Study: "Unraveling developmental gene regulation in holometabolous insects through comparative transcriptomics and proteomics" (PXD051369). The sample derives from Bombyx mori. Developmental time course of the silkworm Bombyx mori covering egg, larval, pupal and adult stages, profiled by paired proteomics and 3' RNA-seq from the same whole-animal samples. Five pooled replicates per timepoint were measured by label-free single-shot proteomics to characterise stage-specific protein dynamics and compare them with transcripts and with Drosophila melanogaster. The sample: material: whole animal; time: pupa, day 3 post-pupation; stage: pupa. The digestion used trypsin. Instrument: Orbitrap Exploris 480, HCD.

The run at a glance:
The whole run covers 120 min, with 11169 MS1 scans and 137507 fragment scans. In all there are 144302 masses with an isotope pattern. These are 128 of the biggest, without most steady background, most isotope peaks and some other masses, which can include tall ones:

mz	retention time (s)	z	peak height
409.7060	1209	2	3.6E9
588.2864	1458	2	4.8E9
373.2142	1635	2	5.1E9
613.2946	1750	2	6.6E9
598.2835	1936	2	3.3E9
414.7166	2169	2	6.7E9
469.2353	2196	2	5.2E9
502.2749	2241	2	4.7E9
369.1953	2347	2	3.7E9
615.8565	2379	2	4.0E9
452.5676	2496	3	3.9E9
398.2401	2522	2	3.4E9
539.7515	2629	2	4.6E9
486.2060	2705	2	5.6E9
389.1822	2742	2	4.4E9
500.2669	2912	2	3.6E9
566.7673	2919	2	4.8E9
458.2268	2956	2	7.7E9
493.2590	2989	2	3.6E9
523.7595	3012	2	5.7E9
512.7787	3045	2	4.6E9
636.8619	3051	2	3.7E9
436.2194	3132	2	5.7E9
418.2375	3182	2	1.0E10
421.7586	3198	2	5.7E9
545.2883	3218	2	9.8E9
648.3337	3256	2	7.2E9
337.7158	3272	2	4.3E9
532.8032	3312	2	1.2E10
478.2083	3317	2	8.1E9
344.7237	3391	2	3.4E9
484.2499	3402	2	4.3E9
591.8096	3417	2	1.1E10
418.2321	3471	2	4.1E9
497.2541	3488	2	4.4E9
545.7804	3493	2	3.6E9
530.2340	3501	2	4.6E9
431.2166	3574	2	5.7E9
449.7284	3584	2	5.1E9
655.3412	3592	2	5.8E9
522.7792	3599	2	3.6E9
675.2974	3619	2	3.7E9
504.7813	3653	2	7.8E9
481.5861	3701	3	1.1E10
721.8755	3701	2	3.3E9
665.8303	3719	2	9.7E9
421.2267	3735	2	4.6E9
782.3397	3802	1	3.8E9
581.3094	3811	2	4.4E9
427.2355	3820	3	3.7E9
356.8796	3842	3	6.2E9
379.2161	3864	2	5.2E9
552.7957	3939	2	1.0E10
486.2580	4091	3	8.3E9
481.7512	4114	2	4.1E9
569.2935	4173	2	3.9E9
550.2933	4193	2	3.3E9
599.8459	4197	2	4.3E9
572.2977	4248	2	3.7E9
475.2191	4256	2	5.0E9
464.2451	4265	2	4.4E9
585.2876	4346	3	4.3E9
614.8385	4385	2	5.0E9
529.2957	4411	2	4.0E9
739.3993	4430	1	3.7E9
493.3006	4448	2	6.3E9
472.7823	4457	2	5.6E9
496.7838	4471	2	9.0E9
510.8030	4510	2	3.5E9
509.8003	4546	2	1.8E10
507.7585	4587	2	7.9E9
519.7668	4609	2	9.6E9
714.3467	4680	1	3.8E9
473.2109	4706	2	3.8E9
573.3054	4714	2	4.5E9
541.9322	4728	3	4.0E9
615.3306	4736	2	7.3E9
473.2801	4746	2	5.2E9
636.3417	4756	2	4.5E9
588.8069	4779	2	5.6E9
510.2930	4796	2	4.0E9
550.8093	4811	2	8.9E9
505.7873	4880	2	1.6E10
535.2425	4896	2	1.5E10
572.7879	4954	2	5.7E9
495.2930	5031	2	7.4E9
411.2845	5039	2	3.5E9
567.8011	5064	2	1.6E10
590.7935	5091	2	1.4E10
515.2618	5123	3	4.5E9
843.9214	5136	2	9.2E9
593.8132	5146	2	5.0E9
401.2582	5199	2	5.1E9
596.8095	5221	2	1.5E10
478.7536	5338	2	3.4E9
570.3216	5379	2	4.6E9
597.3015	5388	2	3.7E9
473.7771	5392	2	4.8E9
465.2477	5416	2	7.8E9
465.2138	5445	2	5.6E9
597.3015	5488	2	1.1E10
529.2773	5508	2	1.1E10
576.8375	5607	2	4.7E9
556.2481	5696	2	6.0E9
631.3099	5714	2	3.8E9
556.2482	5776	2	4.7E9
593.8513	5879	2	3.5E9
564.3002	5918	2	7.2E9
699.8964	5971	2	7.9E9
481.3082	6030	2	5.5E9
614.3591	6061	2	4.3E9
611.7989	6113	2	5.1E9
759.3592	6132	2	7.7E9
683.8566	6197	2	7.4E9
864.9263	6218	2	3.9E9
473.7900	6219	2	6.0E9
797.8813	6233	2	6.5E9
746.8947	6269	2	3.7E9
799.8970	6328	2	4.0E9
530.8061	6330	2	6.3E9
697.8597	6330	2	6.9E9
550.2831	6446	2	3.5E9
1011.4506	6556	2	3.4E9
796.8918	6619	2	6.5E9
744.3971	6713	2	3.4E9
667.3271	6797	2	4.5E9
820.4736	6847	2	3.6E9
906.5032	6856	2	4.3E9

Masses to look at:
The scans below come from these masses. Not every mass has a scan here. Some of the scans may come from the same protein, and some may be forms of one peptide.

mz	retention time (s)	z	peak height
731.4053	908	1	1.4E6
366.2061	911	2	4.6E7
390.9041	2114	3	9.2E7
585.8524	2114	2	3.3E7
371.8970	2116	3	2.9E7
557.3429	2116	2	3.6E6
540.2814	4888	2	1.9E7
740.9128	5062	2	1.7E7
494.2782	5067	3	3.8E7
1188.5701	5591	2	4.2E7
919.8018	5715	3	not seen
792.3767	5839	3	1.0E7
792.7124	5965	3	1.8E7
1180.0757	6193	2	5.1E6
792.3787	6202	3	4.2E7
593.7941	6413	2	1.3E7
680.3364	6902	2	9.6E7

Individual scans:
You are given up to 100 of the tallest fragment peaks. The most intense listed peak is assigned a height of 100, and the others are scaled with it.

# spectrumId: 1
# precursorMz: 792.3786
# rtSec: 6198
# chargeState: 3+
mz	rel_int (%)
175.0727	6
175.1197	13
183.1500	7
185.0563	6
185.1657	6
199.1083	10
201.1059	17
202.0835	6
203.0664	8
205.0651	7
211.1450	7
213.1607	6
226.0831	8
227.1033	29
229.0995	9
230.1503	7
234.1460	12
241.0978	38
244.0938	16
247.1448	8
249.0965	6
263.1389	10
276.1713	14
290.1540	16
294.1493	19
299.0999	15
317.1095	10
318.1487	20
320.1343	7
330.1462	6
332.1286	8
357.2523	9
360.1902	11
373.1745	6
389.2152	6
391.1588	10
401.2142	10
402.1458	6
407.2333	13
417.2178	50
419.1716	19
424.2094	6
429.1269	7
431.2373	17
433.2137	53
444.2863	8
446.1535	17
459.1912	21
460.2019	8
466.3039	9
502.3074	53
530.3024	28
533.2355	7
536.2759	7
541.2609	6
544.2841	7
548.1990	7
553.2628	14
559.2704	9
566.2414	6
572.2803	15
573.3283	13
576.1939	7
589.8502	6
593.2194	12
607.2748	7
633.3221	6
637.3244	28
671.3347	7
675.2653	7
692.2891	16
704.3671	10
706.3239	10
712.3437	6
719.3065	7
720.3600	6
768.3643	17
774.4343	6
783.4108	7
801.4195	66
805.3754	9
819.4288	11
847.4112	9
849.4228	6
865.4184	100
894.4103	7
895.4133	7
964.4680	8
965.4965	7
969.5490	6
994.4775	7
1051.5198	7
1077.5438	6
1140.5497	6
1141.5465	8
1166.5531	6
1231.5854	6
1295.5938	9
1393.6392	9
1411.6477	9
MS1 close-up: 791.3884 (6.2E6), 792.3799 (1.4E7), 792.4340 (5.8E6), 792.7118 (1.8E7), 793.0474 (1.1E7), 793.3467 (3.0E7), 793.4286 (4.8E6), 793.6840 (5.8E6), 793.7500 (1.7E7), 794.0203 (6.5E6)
Peptide candidates:
1) N[+0.9840]SNEFVIFKEDSVPMTEIM[+15.9949]K (confidence 60%)
2) NSN[+0.9840]EFVIFKEDSVPMTEIM[+15.9949]K (confidence 40%)
Identified fragments, assuming the first:
294.1493 → y2
407.2333 → y3
536.2759 → y4
637.3244 → y5
768.3643 → y6
865.4184 → y7
433.2137 → y7++
1051.5198 → y9
1166.5531 → y10
1295.5938 → y11
712.3437 → y12++
965.4965 → y16++
203.0664 → b2
317.1095 → b3
446.1535 → b4
593.2194 → b5
692.2891 → b6
805.3754 → b7
1411.6477 → b12
706.3239 → b12++
230.1503 → y2-CH4SO
573.3283 → y5-CH4SO
704.3671 → y6-CH4SO
801.4195 → y7-CH4SO
847.4112 → y7-H2O
401.2142 → y7-CH4SO++
424.2094 → y7-H2O++
1231.5854 → y11-CH4SO
185.0563 → b2-H2O
299.0999 → b3-H2O
429.1269 → b4-NH3
576.1939 → b5-NH3
675.2653 → b6-NH3
1393.6392 → b12-H2O
175.0727 → a2
330.1462 → int PMT
373.1745 → int KED
459.1912 → int PMTE
460.2019 → int KEDS
572.2803 → int PMTEI

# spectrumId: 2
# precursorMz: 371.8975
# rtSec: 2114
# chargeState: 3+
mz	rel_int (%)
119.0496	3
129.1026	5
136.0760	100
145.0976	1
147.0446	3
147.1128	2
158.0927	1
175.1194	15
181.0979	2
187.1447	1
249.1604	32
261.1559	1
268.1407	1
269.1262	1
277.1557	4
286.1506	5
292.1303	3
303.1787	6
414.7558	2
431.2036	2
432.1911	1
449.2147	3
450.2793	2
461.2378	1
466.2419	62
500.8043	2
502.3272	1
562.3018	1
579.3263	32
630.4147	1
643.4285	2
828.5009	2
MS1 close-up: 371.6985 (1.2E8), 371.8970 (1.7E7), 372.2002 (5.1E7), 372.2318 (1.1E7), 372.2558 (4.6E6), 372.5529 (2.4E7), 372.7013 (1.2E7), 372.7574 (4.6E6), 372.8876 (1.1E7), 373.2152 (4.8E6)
Peptide candidates:
1) LTAGQNKIIR (confidence 90%)
Identified fragments:
175.1194 → y1
643.4285 → y5
828.5009 → y7
414.7558 → y7++
450.2793 → y8++
500.8043 → y9++
158.0927 → y1-NH3
187.1447 → a2

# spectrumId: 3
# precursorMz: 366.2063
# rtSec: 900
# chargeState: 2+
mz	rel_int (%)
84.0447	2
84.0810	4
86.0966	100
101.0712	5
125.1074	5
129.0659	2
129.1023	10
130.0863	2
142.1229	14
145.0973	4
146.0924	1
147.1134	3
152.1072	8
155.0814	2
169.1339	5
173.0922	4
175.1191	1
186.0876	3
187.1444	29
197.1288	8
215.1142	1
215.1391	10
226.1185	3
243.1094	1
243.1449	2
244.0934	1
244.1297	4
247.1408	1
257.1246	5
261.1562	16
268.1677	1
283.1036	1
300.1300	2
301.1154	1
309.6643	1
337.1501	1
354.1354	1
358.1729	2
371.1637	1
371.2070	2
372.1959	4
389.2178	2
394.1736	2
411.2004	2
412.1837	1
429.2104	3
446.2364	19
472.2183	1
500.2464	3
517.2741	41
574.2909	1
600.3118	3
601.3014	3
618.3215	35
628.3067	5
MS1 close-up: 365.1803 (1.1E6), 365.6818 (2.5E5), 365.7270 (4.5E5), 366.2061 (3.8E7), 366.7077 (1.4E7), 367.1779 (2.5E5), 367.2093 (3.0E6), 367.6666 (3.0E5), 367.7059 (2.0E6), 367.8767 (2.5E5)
Relative to scan 2, this peptide measures about 382.27 Da lighter. Shifted by that mass, divided by the ion's charge: scan 2's y5 to 261.1562 (y2 here), y7 to 446.2364 (y4 here), y9++ to 309.6643 (y6++ here).
Peptide candidates:
1) LTAGQNK (confidence 99%)
Identified fragments:
147.1134 → y1
261.1562 → y2
389.2178 → y3
446.2364 → y4
517.2741 → y5
618.3215 → y6
309.6643 → y6++
215.1391 → b2
129.1023 → y1-H2O
130.0863 → y1-NH3
243.1449 → y2-H2O
244.1297 → y2-NH3
371.2070 → y3-H2O
429.2104 → y4-NH3
500.2464 → y5-NH3
600.3118 → y6-H2O
197.1288 → b2-H2O
268.1677 → b3-H2O
187.1444 → a2
129.0659 → int AG
145.0973 → int TA-CO
155.0814 → int TA-H2O
173.0922 → int TA
186.0876 → int GQ
215.1142 → int QN-CO
243.1094 → int QN
257.1246 → int AGQ
300.1300 → int GQN
358.1729 → int TAGQ
84.0447 → imm Q-NH3
84.0810 → imm K-NH3
86.0966 → imm L/I
101.0712 → imm Q

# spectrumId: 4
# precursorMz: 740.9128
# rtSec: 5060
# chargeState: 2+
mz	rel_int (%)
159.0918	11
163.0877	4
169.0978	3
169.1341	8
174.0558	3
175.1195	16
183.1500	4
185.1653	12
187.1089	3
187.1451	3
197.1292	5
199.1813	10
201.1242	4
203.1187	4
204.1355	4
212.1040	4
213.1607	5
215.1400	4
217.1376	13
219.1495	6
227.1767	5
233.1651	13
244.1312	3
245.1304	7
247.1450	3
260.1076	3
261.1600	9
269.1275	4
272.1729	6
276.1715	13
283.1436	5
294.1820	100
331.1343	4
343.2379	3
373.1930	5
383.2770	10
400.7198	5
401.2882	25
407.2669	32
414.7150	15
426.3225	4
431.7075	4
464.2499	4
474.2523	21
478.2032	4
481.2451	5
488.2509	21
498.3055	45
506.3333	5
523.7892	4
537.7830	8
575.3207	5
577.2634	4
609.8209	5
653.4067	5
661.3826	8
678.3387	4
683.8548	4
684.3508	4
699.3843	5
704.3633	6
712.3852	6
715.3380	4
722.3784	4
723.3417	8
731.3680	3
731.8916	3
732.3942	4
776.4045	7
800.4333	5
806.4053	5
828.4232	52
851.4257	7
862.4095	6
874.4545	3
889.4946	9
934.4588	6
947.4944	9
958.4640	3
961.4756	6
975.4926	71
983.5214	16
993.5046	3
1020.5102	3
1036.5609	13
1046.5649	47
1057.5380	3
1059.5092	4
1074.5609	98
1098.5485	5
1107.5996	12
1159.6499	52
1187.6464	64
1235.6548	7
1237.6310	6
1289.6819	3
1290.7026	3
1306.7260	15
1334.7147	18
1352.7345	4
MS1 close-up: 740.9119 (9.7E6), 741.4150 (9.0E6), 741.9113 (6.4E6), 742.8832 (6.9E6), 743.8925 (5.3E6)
Peptide candidates:
1) IIRN[+0.9840]SNEFVIFK (confidence 99%)
Identified fragments:
294.1820 → y2
407.2669 → y3
506.3333 → y4
653.4067 → y5
983.5214 → y8
1098.5485 → y9
227.1767 → b2
383.2770 → b3
498.3055 → b4
699.3843 → b6
828.4232 → b7
414.7150 → b7++
975.4926 → b8
488.2509 → b8++
1074.5609 → b9
537.7830 → b9++
1187.6464 → b10
1334.7147 → b11
276.1715 → y2-H2O
1237.6310 → y10-NH3
958.4640 → b8-NH3
1057.5380 → b9-NH3
199.1813 → a2
800.4333 → a7
947.4944 → a8
1046.5649 → a9
1159.6499 → a10
1306.7260 → a11
732.3942 → prec-NH3++
185.1653 → int VI-CO
213.1607 → int VI
219.1495 → int FV-CO
233.1651 → int IF-CO
247.1450 → int FV
261.1600 → int IF

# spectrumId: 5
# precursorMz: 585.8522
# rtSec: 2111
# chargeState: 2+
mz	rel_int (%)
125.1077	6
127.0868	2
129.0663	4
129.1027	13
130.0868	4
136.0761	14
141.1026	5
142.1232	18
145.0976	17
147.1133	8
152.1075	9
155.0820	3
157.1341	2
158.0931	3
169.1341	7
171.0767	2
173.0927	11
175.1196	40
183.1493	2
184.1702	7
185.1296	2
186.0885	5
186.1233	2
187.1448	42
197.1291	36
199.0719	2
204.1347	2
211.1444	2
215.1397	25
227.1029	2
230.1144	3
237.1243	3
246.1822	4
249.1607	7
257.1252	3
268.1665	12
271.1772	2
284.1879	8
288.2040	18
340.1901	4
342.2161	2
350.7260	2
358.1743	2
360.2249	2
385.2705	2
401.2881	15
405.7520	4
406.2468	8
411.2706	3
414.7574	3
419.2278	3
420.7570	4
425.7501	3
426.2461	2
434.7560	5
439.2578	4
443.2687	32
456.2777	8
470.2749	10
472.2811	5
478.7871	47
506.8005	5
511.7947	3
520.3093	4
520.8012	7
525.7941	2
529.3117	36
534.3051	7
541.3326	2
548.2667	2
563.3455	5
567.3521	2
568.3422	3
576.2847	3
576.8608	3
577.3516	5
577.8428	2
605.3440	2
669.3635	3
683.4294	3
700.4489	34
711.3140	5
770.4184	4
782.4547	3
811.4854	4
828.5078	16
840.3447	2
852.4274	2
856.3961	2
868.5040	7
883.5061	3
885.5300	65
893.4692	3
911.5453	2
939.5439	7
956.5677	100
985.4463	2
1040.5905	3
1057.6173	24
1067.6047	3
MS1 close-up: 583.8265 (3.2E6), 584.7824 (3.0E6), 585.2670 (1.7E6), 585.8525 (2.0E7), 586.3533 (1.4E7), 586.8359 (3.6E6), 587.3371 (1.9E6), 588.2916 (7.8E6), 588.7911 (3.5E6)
Compared with scan 2, this peptide measures about 57.02 Da heavier. The peaks in common include that scan's y1. Moved by the same mass, divided by the ion's charge: that scan's y5 to 700.4489, y7 to 885.5300, y7++ to 443.2687, y8++ to 478.7871, y9++ to 529.3117.
Peptide candidates:
1) LTAGQNK[+57.0215]IIR (confidence 75%)
Identified fragments:
175.1196 → y1
288.2040 → y2
401.2881 → y3
700.4489 → y5
350.7260 → y5++
828.5078 → y6
414.7574 → y6++
885.5300 → y7
443.2687 → y7++
956.5677 → y8
478.7871 → y8++
1057.6173 → y9
529.3117 → y9++
215.1397 → b2
770.4184 → b7
883.5061 → b8
158.0931 → y1-NH3
271.1772 → y2-NH3
342.2161 → y5-NH3++
811.4854 → y6-NH3
406.2468 → y6-NH3++
868.5040 → y7-NH3
434.7560 → y7-NH3++
939.5439 → y8-NH3
470.2749 → y8-NH3++
1040.5905 → y9-NH3
520.3093 → y9-H2O++
520.8012 → y9-NH3++
197.1291 → b2-H2O
268.1665 → b3-H2O
187.1448 → a2
129.0663 → int AG
145.0976 → int TA-CO
155.0820 → int TA-H2O
173.0927 → int TA
186.0885 → int GQ
230.1144 → int TAG
257.1252 → int AGQ
358.1743 → int TAGQ

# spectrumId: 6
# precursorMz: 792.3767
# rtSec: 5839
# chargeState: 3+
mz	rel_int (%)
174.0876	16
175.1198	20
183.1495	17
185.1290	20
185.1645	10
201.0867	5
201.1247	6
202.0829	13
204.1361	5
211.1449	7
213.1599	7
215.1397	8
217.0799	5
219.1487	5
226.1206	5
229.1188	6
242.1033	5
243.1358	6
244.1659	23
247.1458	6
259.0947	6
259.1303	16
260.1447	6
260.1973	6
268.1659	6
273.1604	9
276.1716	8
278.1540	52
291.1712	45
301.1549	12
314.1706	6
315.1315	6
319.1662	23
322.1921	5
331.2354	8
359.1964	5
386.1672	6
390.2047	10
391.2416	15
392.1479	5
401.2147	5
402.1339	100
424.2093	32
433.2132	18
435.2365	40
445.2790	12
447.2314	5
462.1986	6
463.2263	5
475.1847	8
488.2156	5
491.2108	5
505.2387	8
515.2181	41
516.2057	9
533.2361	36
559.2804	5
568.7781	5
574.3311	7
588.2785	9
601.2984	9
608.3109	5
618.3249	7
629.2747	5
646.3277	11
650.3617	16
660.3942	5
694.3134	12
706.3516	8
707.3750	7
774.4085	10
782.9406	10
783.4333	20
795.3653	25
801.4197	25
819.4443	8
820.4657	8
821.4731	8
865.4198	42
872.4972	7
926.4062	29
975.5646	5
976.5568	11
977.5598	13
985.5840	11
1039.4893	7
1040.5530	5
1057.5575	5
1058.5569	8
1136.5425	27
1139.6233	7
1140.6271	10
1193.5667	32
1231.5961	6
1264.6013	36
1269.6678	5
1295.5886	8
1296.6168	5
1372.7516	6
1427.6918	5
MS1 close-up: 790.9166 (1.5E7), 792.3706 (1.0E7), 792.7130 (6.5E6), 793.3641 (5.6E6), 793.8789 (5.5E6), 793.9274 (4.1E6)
Peptide candidates:
1) NSN[+0.9840]EFVIFKEDSVPM[+15.9949]TEIMK (confidence 35%)
Identified fragments:
278.1540 → y2
391.2416 → y3
865.4198 → y7
433.2132 → y7++
1295.5886 → y11
202.0829 → b2
260.1447 → y2-H2O
801.4197 → y7-CH4SO
401.2147 → y7-CH4SO++
424.2093 → y7-H2O++
1231.5961 → y11-CH4SO
174.0876 → a2

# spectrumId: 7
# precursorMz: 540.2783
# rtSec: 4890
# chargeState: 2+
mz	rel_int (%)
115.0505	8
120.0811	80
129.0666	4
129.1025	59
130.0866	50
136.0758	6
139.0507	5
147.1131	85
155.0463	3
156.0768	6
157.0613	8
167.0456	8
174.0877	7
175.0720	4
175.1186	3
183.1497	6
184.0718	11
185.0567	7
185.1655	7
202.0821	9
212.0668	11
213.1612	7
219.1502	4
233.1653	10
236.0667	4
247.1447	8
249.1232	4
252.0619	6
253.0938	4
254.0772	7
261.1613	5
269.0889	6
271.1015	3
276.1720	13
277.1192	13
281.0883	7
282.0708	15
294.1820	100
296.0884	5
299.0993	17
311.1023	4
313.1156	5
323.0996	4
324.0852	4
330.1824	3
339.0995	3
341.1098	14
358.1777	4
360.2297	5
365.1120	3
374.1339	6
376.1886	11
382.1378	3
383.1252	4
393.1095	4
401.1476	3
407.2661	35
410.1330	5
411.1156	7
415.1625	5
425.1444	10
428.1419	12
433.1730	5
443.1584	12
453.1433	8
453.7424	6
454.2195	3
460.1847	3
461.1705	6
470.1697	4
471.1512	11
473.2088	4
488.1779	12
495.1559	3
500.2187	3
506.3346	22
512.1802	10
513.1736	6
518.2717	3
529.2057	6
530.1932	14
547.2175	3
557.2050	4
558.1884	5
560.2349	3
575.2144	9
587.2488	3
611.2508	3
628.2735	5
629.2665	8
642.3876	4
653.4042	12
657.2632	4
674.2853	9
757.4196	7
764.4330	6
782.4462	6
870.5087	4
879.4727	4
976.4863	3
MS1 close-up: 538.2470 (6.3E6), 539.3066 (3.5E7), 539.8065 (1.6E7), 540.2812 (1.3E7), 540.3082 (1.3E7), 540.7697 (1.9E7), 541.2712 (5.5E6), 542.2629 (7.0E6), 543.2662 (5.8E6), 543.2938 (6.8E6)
Relative to scan 4, this peptide measures about 401.27 Da lighter. Recurring here: scan 4's y2, y3, y4 and y5.
Peptide candidates:
1) NS[-18.0106]NEFVIFK (confidence 60%)
2) NSNE[-18.0106]FVIFK (confidence 25%)
Identified fragments, assuming the first:
147.1131 → y1
294.1820 → y2
407.2661 → y3
506.3346 → y4
653.4042 → y5
782.4462 → y6
184.0718 → b2
129.1025 → y1-H2O
130.0866 → y1-NH3
276.1720 → y2-H2O
764.4330 → y6-H2O
167.0456 → b2-NH3
281.0883 → b3-NH3
410.1330 → b4-NH3
557.2050 → b5-NH3
156.0768 → a2
185.1655 → int VI-CO
213.1612 → int VI
219.1502 → int FV-CO
233.1653 → int IF-CO
247.1447 → int FV
249.1232 → int EF-CO
261.1613 → int IF
277.1192 → int EF
313.1156 → int S[-18.0106]NE
358.1777 → int EFV-H2O
360.2297 → int FVI
376.1886 → int EFV
460.1847 → int S[-18.0106]NEF
120.0811 → imm F

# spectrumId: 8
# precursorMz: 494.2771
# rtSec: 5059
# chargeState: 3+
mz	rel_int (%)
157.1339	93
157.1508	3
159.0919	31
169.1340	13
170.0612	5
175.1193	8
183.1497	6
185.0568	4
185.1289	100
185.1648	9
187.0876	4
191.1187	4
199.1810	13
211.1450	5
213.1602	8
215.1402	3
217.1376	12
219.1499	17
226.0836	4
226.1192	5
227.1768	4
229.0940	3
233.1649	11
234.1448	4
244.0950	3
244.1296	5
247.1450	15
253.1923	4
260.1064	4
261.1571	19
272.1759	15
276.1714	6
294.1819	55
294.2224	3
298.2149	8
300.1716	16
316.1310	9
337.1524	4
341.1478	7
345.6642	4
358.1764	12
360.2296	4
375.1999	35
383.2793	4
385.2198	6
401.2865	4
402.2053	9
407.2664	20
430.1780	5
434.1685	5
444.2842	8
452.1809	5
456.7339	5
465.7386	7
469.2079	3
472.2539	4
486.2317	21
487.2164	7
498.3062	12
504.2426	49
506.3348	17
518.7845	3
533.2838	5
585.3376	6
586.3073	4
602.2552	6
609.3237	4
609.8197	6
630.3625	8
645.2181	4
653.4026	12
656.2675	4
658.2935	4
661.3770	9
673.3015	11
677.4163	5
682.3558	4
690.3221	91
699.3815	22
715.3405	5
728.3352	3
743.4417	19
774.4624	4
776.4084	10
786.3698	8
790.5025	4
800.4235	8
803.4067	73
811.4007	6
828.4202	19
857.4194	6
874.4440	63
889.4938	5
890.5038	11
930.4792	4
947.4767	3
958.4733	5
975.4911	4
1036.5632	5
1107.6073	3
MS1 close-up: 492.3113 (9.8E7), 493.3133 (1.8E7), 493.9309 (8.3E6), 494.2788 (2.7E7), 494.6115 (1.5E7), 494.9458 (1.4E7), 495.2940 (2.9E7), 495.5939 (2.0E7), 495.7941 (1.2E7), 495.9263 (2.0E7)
Same neutral mass as scan 4, in a different charge state and at about the same time. Recurring here: that scan's b4, b6, b7, b8, y2, y3, y4 and y5.
Peptide candidates:
1) IIRN[+0.9840]SNEFVIFK (confidence 98%)
Identified fragments:
294.1819 → y2
407.2664 → y3
506.3348 → y4
653.4026 → y5
227.1768 → b2
383.2793 → b3
498.3062 → b4
585.3376 → b5
699.3815 → b6
828.4202 → b7
975.4911 → b8
276.1714 → y2-H2O
682.3558 → b6-NH3
811.4007 → b7-NH3
958.4733 → b8-NH3
199.1810 → a2
800.4235 → a7

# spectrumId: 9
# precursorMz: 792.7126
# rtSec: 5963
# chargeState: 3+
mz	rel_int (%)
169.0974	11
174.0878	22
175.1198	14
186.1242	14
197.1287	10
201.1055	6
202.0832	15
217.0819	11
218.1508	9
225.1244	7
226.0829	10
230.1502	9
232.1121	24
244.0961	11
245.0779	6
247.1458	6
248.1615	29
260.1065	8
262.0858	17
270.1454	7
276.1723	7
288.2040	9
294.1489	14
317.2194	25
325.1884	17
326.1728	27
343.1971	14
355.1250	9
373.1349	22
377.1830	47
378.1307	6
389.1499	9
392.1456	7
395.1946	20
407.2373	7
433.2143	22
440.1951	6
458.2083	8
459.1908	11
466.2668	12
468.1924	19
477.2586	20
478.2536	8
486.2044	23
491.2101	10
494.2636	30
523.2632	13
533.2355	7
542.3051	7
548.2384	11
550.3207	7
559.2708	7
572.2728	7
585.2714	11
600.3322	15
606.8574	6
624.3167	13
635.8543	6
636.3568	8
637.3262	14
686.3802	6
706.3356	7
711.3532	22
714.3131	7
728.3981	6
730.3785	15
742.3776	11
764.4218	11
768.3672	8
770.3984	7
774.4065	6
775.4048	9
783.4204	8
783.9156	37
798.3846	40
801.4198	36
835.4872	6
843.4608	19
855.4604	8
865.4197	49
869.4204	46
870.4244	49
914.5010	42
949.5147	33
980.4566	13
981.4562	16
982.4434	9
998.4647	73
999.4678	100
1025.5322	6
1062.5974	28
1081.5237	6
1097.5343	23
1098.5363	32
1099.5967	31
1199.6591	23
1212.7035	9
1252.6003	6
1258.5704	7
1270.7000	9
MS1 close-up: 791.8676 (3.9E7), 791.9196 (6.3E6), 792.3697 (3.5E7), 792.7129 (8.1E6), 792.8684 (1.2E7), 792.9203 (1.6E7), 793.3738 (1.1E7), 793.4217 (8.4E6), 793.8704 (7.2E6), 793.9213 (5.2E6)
Peptide candidates:
1) NSN[+0.9840]EFVIFKEDSVPMTEIM[+15.9949]K isolated at M+1 (confidence 30%)
Identified fragments:
294.1489 → y2
407.2373 → y3
637.3262 → y5
768.3672 → y6
865.4197 → y7
433.2143 → y7++
202.0832 → b2
230.1502 → y2-CH4SO
801.4198 → y7-CH4SO
174.0878 → a2

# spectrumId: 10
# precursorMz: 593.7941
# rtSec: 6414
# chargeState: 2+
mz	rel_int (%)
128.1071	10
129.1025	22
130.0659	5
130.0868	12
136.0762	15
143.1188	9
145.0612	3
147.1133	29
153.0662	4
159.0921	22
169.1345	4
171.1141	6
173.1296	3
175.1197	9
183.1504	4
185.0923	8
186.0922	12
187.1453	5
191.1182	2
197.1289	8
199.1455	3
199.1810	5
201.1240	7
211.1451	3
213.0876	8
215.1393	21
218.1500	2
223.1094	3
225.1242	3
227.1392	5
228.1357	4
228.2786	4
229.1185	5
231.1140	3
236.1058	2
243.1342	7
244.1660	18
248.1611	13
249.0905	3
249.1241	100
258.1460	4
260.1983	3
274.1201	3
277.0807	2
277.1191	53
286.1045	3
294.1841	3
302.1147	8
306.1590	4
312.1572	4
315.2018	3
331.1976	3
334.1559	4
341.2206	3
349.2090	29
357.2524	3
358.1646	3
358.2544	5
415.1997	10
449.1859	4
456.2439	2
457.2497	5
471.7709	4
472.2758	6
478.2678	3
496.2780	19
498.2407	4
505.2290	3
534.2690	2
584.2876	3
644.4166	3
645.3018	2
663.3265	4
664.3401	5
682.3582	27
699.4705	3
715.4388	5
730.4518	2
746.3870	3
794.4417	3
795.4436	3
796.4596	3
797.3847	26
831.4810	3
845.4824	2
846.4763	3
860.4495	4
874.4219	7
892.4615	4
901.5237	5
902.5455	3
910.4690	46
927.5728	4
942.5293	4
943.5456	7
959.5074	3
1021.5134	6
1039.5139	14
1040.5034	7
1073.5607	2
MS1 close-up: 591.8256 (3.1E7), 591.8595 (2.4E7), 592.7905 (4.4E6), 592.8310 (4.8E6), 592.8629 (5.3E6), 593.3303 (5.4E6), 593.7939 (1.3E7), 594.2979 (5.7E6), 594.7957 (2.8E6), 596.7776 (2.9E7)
Peptide candidates:
1) FELDWFTTK (confidence 99%)
Identified fragments:
147.1133 → y1
248.1611 → y2
349.2090 → y3
496.2780 → y4
682.3582 → y5
797.3847 → y6
910.4690 → y7
1039.5139 → y8
277.1191 → b2
505.2290 → b4
129.1025 → y1-H2O
130.0868 → y1-NH3
331.1976 → y3-H2O
478.2678 → y4-H2O
892.4615 → y7-H2O
249.1241 → a2
201.1240 → int LD-CO
215.1393 → int EL-CO
225.1242 → int EL-H2O
229.1185 → int LD
243.1342 → int EL
274.1201 → int DW-CO
302.1147 → int DW
306.1590 → int WF-CO
334.1559 → int WF
358.1646 → int ELD
415.1997 → int LDW
449.1859 → int DWF
159.0921 → imm W

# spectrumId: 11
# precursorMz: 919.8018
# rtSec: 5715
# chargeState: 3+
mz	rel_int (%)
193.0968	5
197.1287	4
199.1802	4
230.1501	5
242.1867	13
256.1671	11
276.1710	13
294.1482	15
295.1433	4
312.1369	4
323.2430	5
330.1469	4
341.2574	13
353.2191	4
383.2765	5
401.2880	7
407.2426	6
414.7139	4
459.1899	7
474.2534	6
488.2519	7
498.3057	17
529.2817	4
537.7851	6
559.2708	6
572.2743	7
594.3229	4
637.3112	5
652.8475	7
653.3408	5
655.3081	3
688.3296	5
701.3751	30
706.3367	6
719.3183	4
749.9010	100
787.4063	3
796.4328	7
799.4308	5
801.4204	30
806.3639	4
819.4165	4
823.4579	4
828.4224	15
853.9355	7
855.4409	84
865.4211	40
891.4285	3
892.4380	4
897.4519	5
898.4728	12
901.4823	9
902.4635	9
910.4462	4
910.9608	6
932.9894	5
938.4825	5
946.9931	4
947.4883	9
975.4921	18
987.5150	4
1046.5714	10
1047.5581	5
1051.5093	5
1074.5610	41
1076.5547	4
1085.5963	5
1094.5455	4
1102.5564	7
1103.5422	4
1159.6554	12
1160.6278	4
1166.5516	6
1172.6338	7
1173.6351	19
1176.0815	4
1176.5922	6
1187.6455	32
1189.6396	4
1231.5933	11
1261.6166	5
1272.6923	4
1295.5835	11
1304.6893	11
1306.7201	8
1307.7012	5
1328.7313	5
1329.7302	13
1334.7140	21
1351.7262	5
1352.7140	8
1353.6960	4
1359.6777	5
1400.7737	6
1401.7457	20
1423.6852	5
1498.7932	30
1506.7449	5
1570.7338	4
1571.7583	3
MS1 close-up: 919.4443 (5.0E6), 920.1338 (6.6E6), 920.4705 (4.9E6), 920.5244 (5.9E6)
Relative to scan 4, this peptide measures about 1276.57 Da heavier. Shared peaks include scan 4's b7, b7++, b8, b8++, b9, b9++, b10 and b11. Moved by the same mass: scan 4's y2 to 1570.7338 (y13 here).
Peptide candidates:
1) IIRN[+0.9840]SNEFVIFKEDSVPMTEIM[+15.9949]K (confidence 90%)
2) IIRNSN[+0.9840]EFVIFKEDSVPMTEIM[+15.9949]K (confidence 5%)
Identified fragments, assuming the first:
294.1482 → y2
637.3112 → y5
865.4211 → y7
1051.5093 → y9
1166.5516 → y10
1295.5835 → y11
1423.6852 → y12
1570.7338 → y13
383.2765 → b3
498.3057 → b4
828.4224 → b7
414.7139 → b7++
975.4921 → b8
488.2519 → b8++
1074.5610 → b9
537.7851 → b9++
1187.6455 → b10
594.3229 → b10++
1334.7140 → b11
796.4328 → b13++
853.9355 → b14++
897.4519 → b15++
946.9931 → b16++
1176.0815 → b20++
230.1501 → y2-CH4SO
801.4204 → y7-CH4SO
987.5150 → y9-CH4SO
1231.5933 → y11-CH4SO
1359.6777 → y12-CH4SO
1506.7449 → y13-CH4SO
938.4825 → b16-NH3++
1102.5564 → b19-H2O++
199.1802 → a2
1046.5714 → a9
1159.6554 → a10
1306.7201 → a11
898.4728 → prec-CH4SO+++
312.1369 → int PMT-H2O
330.1469 → int PMT
459.1899 → int PMTE
572.2743 → int PMTEI
947.4883 → b16++ isotope
1176.5922 → b20++ isotope

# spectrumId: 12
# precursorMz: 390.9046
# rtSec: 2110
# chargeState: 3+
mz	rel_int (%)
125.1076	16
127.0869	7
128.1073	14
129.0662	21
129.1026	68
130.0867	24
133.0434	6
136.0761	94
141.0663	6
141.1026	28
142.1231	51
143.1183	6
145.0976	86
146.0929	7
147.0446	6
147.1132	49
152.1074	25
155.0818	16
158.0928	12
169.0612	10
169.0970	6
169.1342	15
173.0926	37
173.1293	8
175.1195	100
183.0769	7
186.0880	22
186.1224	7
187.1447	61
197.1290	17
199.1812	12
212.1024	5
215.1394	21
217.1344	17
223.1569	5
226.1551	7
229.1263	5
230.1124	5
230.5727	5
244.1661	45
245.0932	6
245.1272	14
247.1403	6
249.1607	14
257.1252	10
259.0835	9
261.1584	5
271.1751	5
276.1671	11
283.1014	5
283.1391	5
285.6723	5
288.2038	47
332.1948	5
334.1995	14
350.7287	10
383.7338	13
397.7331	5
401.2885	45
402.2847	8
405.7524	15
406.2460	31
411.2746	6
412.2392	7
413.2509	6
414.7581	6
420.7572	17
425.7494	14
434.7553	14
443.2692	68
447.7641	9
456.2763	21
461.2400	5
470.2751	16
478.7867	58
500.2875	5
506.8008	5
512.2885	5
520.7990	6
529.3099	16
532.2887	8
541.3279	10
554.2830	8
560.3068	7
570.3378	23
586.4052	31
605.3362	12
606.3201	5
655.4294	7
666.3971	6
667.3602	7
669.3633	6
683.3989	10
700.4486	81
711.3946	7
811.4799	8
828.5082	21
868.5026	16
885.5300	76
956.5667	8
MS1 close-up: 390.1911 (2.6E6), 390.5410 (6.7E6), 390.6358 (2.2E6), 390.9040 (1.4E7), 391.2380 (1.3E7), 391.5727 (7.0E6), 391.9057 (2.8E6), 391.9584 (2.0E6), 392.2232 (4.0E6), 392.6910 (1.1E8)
Compared with scan 2, this peptide measures about 57.02 Da heavier. Recurring here: scan 2's y1. Shifted by that mass, divided by the ion's charge: scan 2's y5 to 700.4486, y7 to 885.5300, y7++ to 443.2692, y8++ to 478.7867, y9++ to 529.3099.
Peptide candidates:
1) LTAGQNK[+57.0215]IIR (confidence 90%)
Identified fragments:
175.1195 → y1
288.2038 → y2
401.2885 → y3
586.4052 → y4
700.4486 → y5
350.7287 → y5++
828.5082 → y6
414.7581 → y6++
885.5300 → y7
443.2692 → y7++
956.5667 → y8
478.7867 → y8++
529.3099 → y9++
215.1394 → b2
158.0928 → y1-NH3
271.1751 → y2-NH3
811.4799 → y6-NH3
406.2460 → y6-NH3++
868.5026 → y7-NH3
434.7553 → y7-NH3++
470.2751 → y8-NH3++
520.7990 → y9-NH3++
197.1290 → b2-H2O
187.1447 → a2
129.0662 → int AG
145.0976 → int TA-CO
155.0818 → int TA-H2O
173.0926 → int TA
186.0880 → int GQ
212.1024 → int TAG-H2O
230.1124 → int TAG
257.1252 → int AGQ
413.2509 → int NK[+57.0215]I

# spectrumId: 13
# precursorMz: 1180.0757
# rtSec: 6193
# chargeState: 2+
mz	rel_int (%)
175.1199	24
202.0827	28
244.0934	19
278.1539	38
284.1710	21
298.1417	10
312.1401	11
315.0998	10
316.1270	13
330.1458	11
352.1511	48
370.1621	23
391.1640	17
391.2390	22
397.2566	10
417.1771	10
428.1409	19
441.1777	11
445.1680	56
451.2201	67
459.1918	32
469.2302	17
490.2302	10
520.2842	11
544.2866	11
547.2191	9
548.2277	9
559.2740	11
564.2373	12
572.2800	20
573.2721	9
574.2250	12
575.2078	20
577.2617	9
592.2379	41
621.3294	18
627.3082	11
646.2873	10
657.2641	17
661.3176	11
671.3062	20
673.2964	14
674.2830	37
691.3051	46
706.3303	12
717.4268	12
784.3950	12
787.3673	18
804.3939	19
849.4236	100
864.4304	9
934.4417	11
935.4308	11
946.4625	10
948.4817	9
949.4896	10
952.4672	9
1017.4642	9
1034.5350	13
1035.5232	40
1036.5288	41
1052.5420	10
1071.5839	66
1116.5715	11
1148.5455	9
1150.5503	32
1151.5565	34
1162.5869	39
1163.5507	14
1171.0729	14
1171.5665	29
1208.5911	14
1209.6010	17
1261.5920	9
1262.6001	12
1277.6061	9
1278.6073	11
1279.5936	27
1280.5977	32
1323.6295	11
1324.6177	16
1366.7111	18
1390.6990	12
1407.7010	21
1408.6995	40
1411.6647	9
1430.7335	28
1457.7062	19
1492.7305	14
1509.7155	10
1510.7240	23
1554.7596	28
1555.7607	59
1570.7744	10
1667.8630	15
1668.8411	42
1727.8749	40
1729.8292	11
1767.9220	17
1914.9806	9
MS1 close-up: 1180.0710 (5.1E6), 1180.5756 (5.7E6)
Peptide candidates:
1) NSNEFVIFKEDSVPMTEIMK isolated at M+1 (confidence 99%)
Identified fragments:
278.1539 → y2
391.2390 → y3
520.2842 → y4
621.3294 → y5
849.4236 → y7
948.4817 → y8
1035.5232 → y9
1150.5503 → y10
1279.5936 → y11
1407.7010 → y12
1554.7596 → y13
1667.8630 → y14
202.0827 → b2
316.1270 → b3
445.1680 → b4
592.2379 → b5
691.3051 → b6
804.3939 → b7
1208.5911 → b10
1323.6295 → b11
1509.7155 → b13
1261.5920 → y11-H2O
428.1409 → b4-NH3
574.2250 → b5-H2O
575.2078 → b5-NH3
673.2964 → b6-H2O
674.2830 → b6-NH3
787.3673 → b7-NH3
934.4417 → b8-NH3
417.1771 → a4
1171.0729 → prec-NH3++
391.1640 → int NEF
459.1918 → int PMTE
490.2302 → int NEFV
572.2800 → int PMTEI
949.4896 → y8 isotope
1036.5288 → y9 isotope
1151.5565 → y10 isotope
1171.5665 → prec-NH3++ isotope
1209.6010 → b10 isotope
1262.6001 → y11-H2O isotope
1280.5977 → y11 isotope
1408.6995 → y12 isotope
1510.7240 → b13 isotope
1555.7607 → y13 isotope

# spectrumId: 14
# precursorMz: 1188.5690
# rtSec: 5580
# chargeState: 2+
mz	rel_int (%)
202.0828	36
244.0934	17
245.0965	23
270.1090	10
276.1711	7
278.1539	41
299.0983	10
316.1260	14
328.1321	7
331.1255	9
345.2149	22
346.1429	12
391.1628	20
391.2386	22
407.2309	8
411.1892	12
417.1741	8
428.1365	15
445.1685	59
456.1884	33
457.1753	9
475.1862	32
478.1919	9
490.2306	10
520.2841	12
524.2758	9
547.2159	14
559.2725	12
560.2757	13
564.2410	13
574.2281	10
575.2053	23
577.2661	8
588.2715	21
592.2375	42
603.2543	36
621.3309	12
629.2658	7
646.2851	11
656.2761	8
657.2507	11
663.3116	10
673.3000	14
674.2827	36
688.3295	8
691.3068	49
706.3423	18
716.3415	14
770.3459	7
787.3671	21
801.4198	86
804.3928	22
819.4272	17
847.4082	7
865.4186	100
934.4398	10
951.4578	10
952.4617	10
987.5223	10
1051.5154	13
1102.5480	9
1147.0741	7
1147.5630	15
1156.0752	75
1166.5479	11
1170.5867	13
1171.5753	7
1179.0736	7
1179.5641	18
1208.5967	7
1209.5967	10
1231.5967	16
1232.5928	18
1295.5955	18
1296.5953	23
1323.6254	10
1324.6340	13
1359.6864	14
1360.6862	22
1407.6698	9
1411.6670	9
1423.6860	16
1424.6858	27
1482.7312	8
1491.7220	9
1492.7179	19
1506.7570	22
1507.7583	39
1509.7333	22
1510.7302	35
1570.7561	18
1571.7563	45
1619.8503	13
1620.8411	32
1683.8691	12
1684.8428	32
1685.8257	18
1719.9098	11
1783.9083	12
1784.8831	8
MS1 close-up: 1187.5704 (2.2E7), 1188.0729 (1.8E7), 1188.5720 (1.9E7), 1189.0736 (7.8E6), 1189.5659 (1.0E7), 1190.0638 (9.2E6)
Peptide candidates:
1) NSNEFVIFKEDSVPM[+15.9949]TEIMK isolated at M+2 (confidence 95%)
Identified fragments:
278.1539 → y2
391.2386 → y3
520.2841 → y4
621.3309 → y5
865.4186 → y7
1051.5154 → y9
1166.5479 → y10
1295.5955 → y11
1423.6860 → y12
1570.7561 → y13
202.0828 → b2
316.1260 → b3
445.1685 → b4
592.2375 → b5
691.3068 → b6
804.3928 → b7
951.4578 → b8
1208.5967 → b10
1323.6254 → b11
1509.7333 → b13
801.4198 → y7-CH4SO
847.4082 → y7-H2O
987.5223 → y9-CH4SO
1102.5480 → y10-CH4SO
1231.5967 → y11-CH4SO
1359.6864 → y12-CH4SO
1506.7570 → y13-CH4SO
1619.8503 → y14-CH4SO
299.0983 → b3-NH3
574.2281 → b5-H2O
673.3000 → b6-H2O
674.2827 → b6-NH3
787.3671 → b7-NH3
934.4398 → b8-NH3
1491.7220 → b13-H2O
417.1741 → a4
564.2410 → a5
663.3116 → a6
328.1321 → int PM[+15.9949]T-H2O
331.1255 → int SNE
346.1429 → int PM[+15.9949]T
391.1628 → int NEF
475.1862 → int PM[+15.9949]TE
478.1919 → int SNEF
490.2306 → int NEFV
588.2715 → int PM[+15.9949]TEI
952.4617 → b8 isotope
1209.5967 → b10 isotope
1232.5928 → y11-CH4SO isotope
1296.5953 → y11 isotope
1324.6340 → b11 isotope
1360.6862 → y12-CH4SO isotope
1424.6858 → y12 isotope
1492.7179 → b13-H2O isotope
1507.7583 → y13-CH4SO isotope
1510.7302 → b13 isotope
1571.7563 → y13 isotope
1620.8411 → y14-CH4SO isotope

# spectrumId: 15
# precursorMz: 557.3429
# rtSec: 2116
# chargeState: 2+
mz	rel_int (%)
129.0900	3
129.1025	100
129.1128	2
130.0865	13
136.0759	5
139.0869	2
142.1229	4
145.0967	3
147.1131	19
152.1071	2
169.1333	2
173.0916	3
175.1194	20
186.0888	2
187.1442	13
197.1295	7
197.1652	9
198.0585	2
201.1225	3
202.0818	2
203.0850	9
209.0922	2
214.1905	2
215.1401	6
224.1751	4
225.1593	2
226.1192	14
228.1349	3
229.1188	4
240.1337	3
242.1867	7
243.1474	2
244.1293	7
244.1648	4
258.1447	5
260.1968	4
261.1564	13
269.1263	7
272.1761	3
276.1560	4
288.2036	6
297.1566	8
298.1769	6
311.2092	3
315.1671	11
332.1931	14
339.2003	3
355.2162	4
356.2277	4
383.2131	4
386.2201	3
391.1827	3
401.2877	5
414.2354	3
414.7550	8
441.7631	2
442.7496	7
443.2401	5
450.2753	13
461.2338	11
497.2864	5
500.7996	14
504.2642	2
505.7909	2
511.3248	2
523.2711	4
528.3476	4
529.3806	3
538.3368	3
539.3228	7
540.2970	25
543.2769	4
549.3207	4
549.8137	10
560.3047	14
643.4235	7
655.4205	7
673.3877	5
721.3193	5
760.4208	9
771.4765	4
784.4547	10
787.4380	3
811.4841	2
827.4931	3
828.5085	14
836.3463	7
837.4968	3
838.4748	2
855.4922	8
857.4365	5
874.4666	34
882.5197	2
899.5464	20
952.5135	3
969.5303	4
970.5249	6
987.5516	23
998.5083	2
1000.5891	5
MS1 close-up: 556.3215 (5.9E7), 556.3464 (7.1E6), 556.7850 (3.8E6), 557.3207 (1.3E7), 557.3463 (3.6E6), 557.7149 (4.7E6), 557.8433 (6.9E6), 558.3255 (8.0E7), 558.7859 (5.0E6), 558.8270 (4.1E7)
Same neutral mass as scan 2, at another charge and at about the same time. Recurring here: scan 2's y1, y5, y7, y7++, y8++ and y9++.
Peptide candidates:
1) LTAGQNKIIR (confidence 99%)
Identified fragments:
175.1194 → y1
288.2036 → y2
401.2877 → y3
529.3806 → y4
643.4235 → y5
771.4765 → y6
828.5085 → y7
414.7550 → y7++
899.5464 → y8
450.2753 → y8++
1000.5891 → y9
500.7996 → y9++
215.1401 → b2
811.4841 → y7-NH3
882.5197 → y8-NH3
441.7631 → y8-NH3++
197.1295 → b2-H2O
187.1442 → a2
129.1128 → imm R
Further peaks fit a co-eluting peptide: KLNSIVEANK [z=2] - y1 147.1131, b2 242.1867, y2 261.1564, y3 332.1931, b3 356.2277, y4 461.2338, y5 560.3047, y6 673.3877, y7 760.4208, b7 784.4547, b8 855.4922, y8 874.4666, y9 987.5516

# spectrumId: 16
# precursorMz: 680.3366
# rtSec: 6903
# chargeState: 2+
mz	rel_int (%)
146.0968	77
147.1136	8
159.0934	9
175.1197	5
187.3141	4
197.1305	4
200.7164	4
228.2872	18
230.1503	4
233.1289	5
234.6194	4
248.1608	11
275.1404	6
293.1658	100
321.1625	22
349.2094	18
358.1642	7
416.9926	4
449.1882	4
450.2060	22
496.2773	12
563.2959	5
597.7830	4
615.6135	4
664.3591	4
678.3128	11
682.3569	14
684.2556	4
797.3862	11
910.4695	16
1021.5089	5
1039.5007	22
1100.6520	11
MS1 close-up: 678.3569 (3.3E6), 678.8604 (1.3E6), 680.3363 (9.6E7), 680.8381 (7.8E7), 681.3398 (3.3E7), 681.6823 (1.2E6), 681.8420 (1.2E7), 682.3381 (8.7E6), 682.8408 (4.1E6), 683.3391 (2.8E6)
Compared with scan 10, the neutral mass is about 173.09 Da heavier. The peaks in common include scan 10's y1, y2, y3, y4, y5, y6, y7 and y8. Moved by the same mass: that scan's b2 to 450.2060 (b3 here), b4 to 678.3128 (b5 here).
Peptide candidates:
1) [+26.0157]-FFELDWFTTK (confidence 85%)
Identified fragments:
147.1136 → y1
248.1608 → y2
349.2094 → y3
496.2773 → y4
682.3569 → y5
797.3862 → y6
910.4695 → y7
1039.5007 → y8
321.1625 → b2
450.2060 → b3
563.2959 → b4
678.3128 → b5
230.1503 → y2-H2O
1021.5089 → y8-H2O
146.0968 → a1
293.1658 → a2
358.1642 → int ELD
159.0934 → imm W

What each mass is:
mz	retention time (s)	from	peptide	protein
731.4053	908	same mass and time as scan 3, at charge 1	LTAGQNK	SP2
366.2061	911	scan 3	LTAGQNK	SP2
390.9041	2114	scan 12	LTAGQNK[+57.0215]IIR	SP2
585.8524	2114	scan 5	LTAGQNK[+57.0215]IIR (uncertain)	SP2, if the peptide is right
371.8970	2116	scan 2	LTAGQNKIIR	SP2
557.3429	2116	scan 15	LTAGQNKIIR	SP2
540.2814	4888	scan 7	NS[-18.0106]NEFVIFK (site uncertain)	SP2
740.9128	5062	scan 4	IIRN[+0.9840]SNEFVIFK	SP2
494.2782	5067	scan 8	IIRN[+0.9840]SNEFVIFK	SP2
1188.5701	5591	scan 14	NSNEFVIFKEDSVPM[+15.9949]TEIMK isolated at M+2	SP2
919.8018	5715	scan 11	IIRN[+0.9840]SNEFVIFKEDSVPMTEIM[+15.9949]K (site uncertain)	SP2
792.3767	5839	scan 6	NSN[+0.9840]EFVIFKEDSVPM[+15.9949]TEIMK (only a guess)	SP2, if the peptide is right
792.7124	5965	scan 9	NSN[+0.9840]EFVIFKEDSVPMTEIM[+15.9949]K isolated at M+1 (only a guess)	SP2, if the peptide is right
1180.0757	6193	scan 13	NSNEFVIFKEDSVPMTEIMK isolated at M+1	SP2
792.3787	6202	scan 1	N[+0.9840]SNEFVIFKEDSVPMTEIM[+15.9949]K (site uncertain)	SP2
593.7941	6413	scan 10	FELDWFTTK	SP2
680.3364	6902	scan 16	[+26.0157]-FFELDWFTTK	SP2

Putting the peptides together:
- Scans 1, 2, 3, 4, 7, 8, 10, 11, 12, 13, 14, 15 and 16: 8 peptides of Sex-specific storage-protein 2 (SP2, P20613). These scans cover residues 549-588 of its 704 residues. Scans 5, 6 and 9 may belong here too.